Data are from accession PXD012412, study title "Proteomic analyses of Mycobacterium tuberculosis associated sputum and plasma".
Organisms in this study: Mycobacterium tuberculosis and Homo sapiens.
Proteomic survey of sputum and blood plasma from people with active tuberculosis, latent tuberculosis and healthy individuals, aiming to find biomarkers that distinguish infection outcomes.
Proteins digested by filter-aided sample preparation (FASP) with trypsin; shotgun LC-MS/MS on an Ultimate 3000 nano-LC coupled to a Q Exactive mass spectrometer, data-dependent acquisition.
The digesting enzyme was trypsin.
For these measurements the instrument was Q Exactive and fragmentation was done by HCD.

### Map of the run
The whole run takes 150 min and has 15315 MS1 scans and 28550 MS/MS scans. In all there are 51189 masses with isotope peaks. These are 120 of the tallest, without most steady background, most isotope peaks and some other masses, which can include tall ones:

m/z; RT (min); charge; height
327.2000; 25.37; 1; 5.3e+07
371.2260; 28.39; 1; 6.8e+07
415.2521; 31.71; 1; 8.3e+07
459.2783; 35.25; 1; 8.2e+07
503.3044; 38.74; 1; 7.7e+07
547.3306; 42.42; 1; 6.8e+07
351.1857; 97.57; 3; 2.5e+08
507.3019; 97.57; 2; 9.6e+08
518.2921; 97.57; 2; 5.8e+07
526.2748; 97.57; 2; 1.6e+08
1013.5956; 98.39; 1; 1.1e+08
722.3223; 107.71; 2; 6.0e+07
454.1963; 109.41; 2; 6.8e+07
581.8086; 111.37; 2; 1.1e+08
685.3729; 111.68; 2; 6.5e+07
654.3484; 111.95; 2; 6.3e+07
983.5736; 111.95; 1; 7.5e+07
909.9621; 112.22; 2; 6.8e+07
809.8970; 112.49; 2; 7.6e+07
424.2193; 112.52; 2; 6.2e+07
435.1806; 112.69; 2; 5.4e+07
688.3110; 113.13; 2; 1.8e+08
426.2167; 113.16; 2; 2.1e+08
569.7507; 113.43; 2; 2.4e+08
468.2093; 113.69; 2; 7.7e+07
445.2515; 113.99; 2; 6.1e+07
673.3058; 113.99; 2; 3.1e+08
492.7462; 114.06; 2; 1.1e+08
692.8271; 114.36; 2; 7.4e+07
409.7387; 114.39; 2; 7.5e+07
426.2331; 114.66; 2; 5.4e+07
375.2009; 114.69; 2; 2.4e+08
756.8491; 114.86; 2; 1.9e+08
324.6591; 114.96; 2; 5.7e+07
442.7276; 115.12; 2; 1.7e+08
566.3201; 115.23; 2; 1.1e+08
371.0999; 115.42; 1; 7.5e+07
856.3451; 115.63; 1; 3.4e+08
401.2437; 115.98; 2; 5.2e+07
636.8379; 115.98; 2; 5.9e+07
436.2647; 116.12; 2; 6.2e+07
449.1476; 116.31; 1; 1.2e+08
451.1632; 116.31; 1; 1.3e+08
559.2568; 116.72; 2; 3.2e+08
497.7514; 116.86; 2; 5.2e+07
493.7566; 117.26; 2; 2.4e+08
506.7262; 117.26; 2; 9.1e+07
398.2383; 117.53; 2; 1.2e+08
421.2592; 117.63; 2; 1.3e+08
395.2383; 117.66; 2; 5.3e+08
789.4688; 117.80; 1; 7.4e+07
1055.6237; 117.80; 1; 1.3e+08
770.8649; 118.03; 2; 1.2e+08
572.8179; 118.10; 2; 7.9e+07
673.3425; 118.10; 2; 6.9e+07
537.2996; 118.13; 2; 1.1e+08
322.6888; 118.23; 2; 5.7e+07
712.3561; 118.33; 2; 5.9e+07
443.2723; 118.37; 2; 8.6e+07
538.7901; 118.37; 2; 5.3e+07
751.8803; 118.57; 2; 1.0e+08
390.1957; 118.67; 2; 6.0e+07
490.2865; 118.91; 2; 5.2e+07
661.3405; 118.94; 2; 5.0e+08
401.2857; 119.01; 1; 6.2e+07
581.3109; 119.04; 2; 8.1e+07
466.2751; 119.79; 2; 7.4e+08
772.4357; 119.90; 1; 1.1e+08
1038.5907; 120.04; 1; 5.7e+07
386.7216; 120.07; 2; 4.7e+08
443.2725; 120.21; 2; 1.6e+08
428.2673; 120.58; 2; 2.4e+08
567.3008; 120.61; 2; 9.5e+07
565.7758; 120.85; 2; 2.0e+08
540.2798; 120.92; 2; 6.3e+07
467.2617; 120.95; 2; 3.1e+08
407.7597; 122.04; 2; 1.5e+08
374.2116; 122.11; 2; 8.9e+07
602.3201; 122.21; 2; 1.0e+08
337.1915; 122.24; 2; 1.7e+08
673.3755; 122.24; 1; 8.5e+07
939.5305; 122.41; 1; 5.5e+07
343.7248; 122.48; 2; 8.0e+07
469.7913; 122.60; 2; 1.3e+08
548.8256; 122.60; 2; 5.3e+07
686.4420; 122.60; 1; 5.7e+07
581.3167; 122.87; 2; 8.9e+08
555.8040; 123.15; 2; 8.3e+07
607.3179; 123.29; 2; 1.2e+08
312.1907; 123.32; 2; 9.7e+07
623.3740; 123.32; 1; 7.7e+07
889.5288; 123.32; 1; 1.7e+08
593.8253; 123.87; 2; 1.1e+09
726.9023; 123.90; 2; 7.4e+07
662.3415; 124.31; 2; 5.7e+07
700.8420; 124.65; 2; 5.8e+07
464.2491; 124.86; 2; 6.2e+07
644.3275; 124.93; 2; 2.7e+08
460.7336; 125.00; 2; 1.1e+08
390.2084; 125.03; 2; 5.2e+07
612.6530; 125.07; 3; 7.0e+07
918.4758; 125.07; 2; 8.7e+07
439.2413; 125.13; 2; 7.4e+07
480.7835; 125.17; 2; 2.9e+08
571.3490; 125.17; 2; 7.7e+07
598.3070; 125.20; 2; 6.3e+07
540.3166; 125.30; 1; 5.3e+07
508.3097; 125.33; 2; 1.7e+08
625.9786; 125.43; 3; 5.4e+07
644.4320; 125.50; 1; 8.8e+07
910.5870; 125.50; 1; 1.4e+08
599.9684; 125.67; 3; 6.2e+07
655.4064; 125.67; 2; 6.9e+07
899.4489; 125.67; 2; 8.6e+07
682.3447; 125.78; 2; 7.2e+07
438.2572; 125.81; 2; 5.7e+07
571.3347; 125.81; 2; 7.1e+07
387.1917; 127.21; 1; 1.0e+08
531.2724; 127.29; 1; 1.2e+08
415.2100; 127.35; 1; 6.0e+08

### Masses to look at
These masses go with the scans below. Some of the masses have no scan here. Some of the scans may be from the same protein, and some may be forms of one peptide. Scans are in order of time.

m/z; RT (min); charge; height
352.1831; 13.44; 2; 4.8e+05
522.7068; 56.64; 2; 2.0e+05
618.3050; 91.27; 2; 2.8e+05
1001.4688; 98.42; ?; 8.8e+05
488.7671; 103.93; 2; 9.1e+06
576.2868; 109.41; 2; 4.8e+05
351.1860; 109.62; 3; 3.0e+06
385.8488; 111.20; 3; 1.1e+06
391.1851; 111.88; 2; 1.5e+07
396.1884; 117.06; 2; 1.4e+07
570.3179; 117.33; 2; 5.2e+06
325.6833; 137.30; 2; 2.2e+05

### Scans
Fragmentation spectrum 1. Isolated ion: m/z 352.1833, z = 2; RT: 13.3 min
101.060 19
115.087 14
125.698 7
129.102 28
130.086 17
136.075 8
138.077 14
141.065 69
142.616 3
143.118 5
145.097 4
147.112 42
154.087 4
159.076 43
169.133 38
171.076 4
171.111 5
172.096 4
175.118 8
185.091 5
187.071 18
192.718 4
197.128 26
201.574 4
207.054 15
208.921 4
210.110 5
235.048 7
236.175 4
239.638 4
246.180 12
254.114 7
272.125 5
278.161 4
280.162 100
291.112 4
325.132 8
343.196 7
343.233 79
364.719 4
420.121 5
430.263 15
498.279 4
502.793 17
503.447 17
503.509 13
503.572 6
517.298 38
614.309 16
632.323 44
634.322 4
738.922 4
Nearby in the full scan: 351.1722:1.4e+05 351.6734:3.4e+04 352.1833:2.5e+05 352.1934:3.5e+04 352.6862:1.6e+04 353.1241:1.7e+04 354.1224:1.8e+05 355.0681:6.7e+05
Interpreted peaks: 147.112 [y1 +K]; 246.180 [y2 +V]; 343.233 [y3 +P]; 430.263 [y4 +S]; 517.298 [y5 +S]; 632.323 [y6 +D]; 187.071 [b2 +AD]; 129.102 [y1-H2O]; 130.086 [y1-NH3]; 614.309 [y6-H2O]; 159.076 [a2]; 254.114 [internal SSP-H2O]; 272.125 [internal SSP]
Rank 1: ADSSPVK (confidence 0.99)

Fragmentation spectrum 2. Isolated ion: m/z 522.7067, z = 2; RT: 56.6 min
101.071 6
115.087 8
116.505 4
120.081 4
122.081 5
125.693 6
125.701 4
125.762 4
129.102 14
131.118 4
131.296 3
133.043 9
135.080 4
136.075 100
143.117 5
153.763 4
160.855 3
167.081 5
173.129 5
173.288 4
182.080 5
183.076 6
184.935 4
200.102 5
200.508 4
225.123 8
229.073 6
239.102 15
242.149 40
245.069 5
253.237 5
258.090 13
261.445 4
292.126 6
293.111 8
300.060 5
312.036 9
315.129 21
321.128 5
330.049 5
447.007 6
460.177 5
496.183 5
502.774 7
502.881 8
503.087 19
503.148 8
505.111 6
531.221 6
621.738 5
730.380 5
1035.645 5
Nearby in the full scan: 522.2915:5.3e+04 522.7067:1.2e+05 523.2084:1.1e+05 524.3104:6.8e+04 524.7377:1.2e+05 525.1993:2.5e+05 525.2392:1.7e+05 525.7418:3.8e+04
Interpreted peaks: 239.102 [y2 +YG]; 496.183 [y4 +PC[Carbamidomethyl]]; 200.102 [b2 +AQ]; 315.129 [b3 +D]; 183.076 [b2-NH3]; 531.221 [b5-H2O]; 101.071 [imm. Q]; 120.081 [imm. F]; 133.043 [imm. C(cam)]; 136.075 [imm. Y]
Rank 1: AQDFSPC[Carbamidomethyl]YG (confidence 0.95)

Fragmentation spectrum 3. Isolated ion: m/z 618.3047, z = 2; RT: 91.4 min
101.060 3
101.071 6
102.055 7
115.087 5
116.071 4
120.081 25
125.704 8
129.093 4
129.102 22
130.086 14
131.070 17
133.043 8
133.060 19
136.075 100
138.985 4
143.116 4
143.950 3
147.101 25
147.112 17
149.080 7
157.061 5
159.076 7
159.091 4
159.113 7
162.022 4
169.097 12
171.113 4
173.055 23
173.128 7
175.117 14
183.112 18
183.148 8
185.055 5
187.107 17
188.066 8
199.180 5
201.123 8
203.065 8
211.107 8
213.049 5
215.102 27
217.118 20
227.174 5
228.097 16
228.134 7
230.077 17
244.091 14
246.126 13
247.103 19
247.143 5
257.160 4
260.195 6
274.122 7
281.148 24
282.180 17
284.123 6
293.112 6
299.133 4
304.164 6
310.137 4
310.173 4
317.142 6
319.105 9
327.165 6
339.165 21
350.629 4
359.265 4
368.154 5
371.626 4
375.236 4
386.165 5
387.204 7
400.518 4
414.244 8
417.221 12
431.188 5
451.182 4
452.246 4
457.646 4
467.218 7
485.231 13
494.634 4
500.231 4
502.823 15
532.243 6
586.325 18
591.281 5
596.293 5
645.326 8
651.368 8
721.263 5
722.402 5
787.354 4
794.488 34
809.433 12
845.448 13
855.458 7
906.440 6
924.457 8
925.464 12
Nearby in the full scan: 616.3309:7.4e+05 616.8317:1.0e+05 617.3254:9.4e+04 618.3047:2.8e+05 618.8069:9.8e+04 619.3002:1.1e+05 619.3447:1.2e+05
Interpreted peaks: 175.117 [y1 +R]; 417.221 [y3 +QN]; 532.243 [y4 +D]; 645.326 [y5 +I]; 845.448 [y7 +TV]; 173.055 [b1 +[Carbamyl]-E]; 244.091 [b2 +A]; 591.281 [b5 +FTV]; 101.071 [imm. Q]; 102.055 [imm. E]; 120.081 [imm. F]
Rank 1: [Carbamyl]-EAFTVIDQNR (confidence 0.40)

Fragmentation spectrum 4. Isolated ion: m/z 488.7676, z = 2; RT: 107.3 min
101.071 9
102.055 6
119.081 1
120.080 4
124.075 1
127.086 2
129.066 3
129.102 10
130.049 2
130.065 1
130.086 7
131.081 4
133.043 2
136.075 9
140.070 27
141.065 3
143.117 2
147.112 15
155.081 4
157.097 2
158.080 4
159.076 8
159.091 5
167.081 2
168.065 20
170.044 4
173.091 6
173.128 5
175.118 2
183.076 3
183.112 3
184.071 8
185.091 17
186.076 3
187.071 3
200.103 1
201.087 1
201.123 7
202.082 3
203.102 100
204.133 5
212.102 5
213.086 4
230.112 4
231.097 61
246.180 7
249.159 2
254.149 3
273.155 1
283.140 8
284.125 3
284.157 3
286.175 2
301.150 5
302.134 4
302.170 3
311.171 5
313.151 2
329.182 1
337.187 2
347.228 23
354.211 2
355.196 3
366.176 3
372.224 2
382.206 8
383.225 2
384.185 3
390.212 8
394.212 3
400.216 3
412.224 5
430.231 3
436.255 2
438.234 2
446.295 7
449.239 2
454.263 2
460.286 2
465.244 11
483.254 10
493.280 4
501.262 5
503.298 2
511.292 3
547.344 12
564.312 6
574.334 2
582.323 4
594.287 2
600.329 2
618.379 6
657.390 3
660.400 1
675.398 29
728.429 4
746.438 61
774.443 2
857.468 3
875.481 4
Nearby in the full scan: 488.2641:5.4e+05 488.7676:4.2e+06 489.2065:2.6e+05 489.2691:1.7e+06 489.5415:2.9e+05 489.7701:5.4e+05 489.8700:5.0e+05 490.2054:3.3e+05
Interpreted peaks: 147.112 [y1 +K]; 246.180 [y2 +V]; 347.228 [y3 +T]; 446.295 [y4 +V]; 547.344 [y5 +T]; 618.379 [y6 +A]; 675.398 [y7 +G]; 746.438 [y8 +A]; 875.481 [y9 +E]; 231.097 [b2 +TE]; 302.134 [b3 +A]; 129.102 [y1-H2O]; 130.086 [y1-NH3]; 657.390 [y7-H2O]; 728.429 [y8-H2O]; 857.468 [y9-H2O]; 213.086 [b2-H2O]; 284.125 [b3-H2O]; 203.102 [a2]; 101.071 [internal AG-CO]; 129.066 [internal AG]; 155.081 [internal AT-H2O]; 173.091 [internal AT]; 173.128 [internal TV-CO]; 183.076 [internal EA-H2O]; 183.112 [internal TV-H2O]; 200.103 [internal AGA]; 201.087 [internal EA]; 201.123 [internal TV]; 212.102 [internal GAT-H2O]; 230.112 [internal GAT]; 284.157 [internal TVT-H2O]; 301.150 [internal AGAT]; 302.170 [internal TVT]; 329.182 [internal GATV]; 102.055 [imm. E]
Rank 1: TEAGATVTVK (confidence 0.99)

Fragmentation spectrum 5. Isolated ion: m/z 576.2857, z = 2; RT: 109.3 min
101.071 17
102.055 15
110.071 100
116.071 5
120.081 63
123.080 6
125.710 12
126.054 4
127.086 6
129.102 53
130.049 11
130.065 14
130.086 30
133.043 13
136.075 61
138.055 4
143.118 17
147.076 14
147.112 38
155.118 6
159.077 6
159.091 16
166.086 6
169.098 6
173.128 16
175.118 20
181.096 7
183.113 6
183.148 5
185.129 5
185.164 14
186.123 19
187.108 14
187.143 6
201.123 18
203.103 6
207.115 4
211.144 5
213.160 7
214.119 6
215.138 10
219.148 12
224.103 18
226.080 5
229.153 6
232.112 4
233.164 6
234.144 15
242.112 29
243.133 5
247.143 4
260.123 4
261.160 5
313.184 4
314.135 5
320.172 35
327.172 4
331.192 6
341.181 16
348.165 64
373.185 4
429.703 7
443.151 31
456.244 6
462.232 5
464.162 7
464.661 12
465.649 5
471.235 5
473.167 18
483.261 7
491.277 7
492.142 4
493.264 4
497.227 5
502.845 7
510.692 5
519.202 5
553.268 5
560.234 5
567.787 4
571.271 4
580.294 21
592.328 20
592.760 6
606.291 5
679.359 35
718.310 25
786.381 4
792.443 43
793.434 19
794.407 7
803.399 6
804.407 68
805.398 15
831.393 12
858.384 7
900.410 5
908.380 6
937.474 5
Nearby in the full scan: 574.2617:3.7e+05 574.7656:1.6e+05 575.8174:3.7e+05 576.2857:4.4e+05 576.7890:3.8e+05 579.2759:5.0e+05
Interpreted peaks: 147.112 [y1 +K]; 234.144 [y2 +S]; 491.277 [y5 +GIS]; 592.328 [y6 +T]; 804.407 [y8 +PD]; 471.235 [y9 2+ +H]; 348.165 [b3 +Q[Ammonia-loss]VH]; 718.310 [b7]; 831.393 [b8 +I]; 129.102 [y1-H2O]; 130.086 [y1-NH3]; 462.232 [y9-H2O 2+]; 900.410 [b9-H2O]; 183.113 [a2]; 320.172 [a3]; 803.399 [a8]; 314.135 [internal PDT]; 571.271 [internal PDTGIS]; 110.071 [imm. H]
Rank 1: Q[Ammonia-loss]VHPDTGISSK (confidence 0.75)

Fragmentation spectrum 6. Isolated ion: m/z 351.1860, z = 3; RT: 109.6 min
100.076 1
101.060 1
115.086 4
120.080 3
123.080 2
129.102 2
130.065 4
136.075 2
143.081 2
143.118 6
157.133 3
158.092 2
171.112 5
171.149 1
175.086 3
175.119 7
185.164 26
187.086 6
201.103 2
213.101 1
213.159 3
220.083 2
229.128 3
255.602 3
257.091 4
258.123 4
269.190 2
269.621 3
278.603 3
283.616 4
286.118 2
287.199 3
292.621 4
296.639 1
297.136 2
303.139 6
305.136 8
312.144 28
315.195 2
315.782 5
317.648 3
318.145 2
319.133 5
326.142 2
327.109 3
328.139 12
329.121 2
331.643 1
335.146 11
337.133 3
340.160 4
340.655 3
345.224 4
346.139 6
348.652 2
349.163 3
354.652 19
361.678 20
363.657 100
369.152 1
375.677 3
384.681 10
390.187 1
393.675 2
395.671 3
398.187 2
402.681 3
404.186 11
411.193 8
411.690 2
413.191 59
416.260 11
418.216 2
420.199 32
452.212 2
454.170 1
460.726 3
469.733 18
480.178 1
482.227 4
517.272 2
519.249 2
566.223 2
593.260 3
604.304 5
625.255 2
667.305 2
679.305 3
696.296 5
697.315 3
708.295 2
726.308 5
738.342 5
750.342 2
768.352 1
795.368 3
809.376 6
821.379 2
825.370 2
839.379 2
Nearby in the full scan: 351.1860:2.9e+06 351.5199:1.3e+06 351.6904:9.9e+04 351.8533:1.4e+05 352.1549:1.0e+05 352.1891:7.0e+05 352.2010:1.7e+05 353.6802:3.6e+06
Interpreted peaks: none
Rank 1: unassigned

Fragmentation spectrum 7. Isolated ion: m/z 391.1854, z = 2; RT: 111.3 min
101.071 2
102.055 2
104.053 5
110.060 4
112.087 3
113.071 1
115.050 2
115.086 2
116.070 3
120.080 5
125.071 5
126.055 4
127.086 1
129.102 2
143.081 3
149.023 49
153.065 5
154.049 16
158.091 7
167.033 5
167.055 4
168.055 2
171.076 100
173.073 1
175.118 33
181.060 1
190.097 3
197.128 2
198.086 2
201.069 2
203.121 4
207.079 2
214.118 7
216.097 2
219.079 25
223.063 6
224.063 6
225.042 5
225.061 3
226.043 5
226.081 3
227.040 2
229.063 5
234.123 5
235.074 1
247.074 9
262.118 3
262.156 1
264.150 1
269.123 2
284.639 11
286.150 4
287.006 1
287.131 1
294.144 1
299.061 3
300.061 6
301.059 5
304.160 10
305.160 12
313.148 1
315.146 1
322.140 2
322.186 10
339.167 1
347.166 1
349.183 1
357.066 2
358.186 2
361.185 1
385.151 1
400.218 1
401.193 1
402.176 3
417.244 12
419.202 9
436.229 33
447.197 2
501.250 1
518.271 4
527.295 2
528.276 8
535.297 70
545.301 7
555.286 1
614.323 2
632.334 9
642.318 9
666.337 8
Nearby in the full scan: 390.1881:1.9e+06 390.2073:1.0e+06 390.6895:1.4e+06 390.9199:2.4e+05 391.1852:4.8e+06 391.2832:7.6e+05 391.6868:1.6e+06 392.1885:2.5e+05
Interpreted peaks: none
Rank 1: unidentified

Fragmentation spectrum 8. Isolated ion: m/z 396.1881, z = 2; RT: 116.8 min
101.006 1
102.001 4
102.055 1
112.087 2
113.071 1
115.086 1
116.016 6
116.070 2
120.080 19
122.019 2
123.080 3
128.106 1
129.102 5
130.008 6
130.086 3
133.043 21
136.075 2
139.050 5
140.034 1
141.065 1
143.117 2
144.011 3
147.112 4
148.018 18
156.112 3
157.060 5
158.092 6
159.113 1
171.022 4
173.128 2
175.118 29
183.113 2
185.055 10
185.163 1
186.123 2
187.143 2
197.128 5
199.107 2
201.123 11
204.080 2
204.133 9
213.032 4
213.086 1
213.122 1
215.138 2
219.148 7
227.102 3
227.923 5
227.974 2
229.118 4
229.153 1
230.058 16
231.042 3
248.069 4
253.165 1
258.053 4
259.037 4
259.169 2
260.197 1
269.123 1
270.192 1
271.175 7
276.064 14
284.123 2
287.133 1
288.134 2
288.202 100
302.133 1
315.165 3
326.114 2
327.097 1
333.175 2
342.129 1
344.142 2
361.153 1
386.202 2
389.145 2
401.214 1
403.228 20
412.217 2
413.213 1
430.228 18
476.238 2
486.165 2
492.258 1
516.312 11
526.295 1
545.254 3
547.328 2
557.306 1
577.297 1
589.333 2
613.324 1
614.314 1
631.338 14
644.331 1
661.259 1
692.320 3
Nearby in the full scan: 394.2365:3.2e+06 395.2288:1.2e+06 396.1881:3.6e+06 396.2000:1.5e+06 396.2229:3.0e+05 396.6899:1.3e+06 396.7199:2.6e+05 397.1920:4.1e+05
Interpreted peaks: 175.118 [y1 +R]; 288.202 [y2 +I]; 403.228 [y3 +D]; 389.145 [b4]; 158.092 [y1-NH3]; 270.192 [y2-H2O]; 271.175 [y2-NH3]; 386.202 [y3-NH3]; 486.165 [b5-H2O]; 361.153 [a4]; 102.055 [imm. E]; 112.087 [imm. R-NH3]
Rank 1: AGEMDIR (confidence 0.60) / DAMADIR (confidence 0.10)
More than one sequence is compatible with the scan.

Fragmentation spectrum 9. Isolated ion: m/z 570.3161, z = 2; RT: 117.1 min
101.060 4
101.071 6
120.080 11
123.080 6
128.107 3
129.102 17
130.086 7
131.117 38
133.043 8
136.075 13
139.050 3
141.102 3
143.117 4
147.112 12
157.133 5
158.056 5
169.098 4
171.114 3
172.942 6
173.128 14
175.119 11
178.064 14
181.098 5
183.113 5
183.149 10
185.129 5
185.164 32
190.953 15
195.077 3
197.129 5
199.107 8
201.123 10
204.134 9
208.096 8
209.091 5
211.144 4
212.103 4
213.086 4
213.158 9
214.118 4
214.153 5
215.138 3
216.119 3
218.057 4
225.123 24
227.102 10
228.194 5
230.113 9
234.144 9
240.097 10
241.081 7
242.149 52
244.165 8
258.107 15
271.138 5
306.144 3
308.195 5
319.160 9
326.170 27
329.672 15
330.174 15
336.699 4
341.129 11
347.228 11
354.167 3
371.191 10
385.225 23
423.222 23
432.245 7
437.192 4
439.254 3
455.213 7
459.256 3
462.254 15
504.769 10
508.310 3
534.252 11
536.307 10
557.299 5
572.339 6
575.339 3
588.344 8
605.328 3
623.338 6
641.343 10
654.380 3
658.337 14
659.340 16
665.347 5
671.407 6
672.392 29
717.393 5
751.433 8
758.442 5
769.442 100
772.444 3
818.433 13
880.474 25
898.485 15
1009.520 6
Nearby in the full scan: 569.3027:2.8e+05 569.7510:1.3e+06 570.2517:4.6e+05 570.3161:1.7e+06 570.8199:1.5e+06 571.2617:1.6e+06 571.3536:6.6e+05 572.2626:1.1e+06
Interpreted peaks: 175.119 [y1 +R]; 575.339 [y4 +FRP]; 672.392 [y5 +P]; 336.699 [y5 2+]; 769.442 [y6 +P]; 385.225 [y6 2+]; 898.485 [y7 +E]; 242.149 [b2 +QI]; 371.191 [b3 +E]; 880.474 [y7-H2O]; 225.123 [b2-NH3]; 354.167 [b3-NH3]; 101.071 [a1]; 214.153 [a2]; 120.080 [imm. F]
Rank 1: QIEPPFRPR (confidence 0.75) / IQEPPFRPR (confidence 0.15)
The peaks leave doubt about the order of one residue pair.

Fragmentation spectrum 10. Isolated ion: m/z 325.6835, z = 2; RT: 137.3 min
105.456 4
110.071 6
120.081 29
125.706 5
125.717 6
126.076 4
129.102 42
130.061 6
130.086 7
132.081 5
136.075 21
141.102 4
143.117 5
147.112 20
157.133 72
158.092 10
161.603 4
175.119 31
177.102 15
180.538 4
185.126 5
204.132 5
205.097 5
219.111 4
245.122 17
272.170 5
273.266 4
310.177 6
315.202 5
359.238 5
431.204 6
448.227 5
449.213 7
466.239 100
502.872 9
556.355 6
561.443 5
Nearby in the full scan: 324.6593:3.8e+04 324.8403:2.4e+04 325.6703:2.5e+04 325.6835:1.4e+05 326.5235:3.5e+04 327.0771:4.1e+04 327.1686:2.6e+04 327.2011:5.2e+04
Interpreted peaks: none
Rank 1: no confident match

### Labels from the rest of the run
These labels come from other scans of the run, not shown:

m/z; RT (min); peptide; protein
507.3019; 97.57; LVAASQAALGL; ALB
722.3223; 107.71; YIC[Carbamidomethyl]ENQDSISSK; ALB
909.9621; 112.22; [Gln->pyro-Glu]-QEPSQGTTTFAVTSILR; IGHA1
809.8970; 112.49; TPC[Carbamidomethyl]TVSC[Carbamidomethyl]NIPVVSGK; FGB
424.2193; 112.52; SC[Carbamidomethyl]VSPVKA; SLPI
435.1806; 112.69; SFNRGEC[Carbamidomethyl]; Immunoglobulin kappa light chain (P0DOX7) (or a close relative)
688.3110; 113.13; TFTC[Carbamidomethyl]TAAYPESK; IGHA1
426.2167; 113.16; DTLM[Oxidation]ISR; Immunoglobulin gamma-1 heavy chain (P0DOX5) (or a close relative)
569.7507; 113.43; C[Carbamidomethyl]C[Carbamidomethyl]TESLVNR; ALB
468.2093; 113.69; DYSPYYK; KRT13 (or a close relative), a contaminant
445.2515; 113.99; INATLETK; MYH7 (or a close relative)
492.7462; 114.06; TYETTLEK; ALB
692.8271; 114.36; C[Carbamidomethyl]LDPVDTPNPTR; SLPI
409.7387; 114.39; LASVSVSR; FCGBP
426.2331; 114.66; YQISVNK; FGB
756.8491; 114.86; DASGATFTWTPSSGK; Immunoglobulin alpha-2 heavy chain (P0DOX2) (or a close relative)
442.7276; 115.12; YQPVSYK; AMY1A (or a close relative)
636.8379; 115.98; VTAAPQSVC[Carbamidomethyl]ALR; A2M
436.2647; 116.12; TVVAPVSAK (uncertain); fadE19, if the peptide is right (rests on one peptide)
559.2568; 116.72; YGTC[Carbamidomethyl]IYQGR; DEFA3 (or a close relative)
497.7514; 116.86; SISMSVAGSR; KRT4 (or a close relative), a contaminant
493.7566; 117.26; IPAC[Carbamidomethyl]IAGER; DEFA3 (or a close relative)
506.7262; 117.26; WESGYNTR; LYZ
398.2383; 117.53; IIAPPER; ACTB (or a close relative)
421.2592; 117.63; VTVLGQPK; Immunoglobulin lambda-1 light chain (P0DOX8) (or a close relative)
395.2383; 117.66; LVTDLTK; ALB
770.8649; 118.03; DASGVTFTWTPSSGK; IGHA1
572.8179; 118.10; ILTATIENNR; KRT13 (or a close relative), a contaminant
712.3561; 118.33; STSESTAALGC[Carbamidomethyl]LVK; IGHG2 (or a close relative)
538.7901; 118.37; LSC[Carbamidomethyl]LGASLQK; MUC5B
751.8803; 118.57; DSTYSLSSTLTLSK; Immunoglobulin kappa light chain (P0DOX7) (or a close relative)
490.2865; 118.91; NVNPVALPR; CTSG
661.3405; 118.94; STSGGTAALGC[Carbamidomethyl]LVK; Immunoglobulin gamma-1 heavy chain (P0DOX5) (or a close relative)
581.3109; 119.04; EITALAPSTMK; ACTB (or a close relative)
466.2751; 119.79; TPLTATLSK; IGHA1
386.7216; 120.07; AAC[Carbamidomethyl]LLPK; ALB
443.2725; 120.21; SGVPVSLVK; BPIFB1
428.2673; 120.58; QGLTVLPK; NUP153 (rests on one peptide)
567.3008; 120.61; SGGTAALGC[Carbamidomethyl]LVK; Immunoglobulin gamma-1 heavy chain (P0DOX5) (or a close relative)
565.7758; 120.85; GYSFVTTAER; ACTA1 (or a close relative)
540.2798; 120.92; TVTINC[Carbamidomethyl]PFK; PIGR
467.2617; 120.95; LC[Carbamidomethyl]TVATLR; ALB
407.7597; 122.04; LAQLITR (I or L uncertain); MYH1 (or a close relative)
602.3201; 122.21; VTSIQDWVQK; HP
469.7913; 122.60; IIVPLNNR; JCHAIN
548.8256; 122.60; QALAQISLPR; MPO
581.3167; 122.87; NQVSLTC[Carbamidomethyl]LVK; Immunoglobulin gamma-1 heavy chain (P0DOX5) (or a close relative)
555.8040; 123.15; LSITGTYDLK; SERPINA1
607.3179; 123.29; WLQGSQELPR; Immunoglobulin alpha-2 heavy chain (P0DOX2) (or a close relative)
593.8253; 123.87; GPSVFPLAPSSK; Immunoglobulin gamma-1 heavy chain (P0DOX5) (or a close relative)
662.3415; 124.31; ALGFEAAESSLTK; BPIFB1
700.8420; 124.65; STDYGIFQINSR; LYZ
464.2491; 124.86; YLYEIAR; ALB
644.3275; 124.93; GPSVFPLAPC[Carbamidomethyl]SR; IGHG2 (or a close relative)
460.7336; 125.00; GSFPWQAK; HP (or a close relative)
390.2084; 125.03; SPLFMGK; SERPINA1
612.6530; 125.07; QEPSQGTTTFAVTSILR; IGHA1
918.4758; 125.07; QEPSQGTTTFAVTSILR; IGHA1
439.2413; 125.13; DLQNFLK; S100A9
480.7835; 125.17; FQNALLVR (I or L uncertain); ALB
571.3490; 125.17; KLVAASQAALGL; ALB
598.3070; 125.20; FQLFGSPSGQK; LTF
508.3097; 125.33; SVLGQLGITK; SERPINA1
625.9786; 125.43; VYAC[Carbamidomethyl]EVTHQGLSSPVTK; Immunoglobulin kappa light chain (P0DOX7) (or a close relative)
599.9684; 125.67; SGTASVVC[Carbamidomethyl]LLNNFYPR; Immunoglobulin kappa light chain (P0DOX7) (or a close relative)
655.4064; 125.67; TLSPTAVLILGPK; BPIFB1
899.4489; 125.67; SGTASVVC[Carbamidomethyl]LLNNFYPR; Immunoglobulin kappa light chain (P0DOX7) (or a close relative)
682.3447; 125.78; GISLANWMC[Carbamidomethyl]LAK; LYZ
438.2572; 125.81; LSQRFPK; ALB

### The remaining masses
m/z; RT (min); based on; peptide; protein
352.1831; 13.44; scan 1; ADSSPVK; IGLC2 (or a close relative)
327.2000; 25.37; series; likely a PEG-type polymer or detergent, in a series 44.026 Da apart in neutral mass; -
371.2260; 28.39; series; likely a PEG-type polymer or detergent, in a series 44.026 Da apart in neutral mass; -
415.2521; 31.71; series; likely a PEG-type polymer or detergent, in a series 44.026 Da apart in neutral mass; -
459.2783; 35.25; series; likely a PEG-type polymer or detergent, in a series 44.026 Da apart in neutral mass; -
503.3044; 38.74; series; likely a PEG-type polymer or detergent, in a series 44.026 Da apart in neutral mass; -
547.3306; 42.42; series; likely a PEG-type polymer or detergent, in a series 44.026 Da apart in neutral mass; -
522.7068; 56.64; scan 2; AQDFSPC[Carbamidomethyl]YG; FCGBP
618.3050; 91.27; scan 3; [Carbamyl]-EAFTVIDQNR (only a guess); MYL11, if the peptide is right
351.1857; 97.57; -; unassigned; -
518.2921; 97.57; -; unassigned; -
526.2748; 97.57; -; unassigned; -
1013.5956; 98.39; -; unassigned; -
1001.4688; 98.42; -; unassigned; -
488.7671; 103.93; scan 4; TEAGATVTVK; MYH1 (or a close relative)
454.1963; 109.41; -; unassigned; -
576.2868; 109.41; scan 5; Q[Ammonia-loss]VHPDTGISSK (uncertain); H2BC5 (or a close relative), if the peptide is right
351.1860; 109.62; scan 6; unassigned; -
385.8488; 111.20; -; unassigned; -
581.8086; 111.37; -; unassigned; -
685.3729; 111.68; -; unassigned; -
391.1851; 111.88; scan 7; unassigned; -
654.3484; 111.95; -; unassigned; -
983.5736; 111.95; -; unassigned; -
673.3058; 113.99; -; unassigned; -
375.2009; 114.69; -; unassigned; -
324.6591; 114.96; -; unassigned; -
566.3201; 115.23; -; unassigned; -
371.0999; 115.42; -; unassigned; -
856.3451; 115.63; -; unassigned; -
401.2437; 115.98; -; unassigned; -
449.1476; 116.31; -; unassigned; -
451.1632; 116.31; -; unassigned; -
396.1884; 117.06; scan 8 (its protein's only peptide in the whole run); AGEMDIR (uncertain); A2ML1, if the peptide is right (rests on one peptide)
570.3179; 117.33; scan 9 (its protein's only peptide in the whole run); QIEPPFRPR (uncertain); PRKCH, if the peptide is right (rests on one peptide)
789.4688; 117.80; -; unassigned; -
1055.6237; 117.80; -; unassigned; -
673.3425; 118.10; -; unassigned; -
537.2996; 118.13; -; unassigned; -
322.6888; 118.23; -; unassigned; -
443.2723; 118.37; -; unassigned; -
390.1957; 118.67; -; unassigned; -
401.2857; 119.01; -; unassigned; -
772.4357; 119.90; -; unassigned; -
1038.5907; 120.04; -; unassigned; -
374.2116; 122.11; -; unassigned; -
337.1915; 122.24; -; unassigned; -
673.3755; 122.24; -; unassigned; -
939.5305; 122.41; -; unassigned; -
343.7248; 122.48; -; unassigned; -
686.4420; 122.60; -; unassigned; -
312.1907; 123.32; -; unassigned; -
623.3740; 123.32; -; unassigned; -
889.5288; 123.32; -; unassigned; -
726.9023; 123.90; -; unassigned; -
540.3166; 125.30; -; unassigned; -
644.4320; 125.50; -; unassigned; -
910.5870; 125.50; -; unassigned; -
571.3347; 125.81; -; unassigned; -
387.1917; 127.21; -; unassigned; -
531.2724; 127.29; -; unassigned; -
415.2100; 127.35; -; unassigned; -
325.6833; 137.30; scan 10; unassigned; -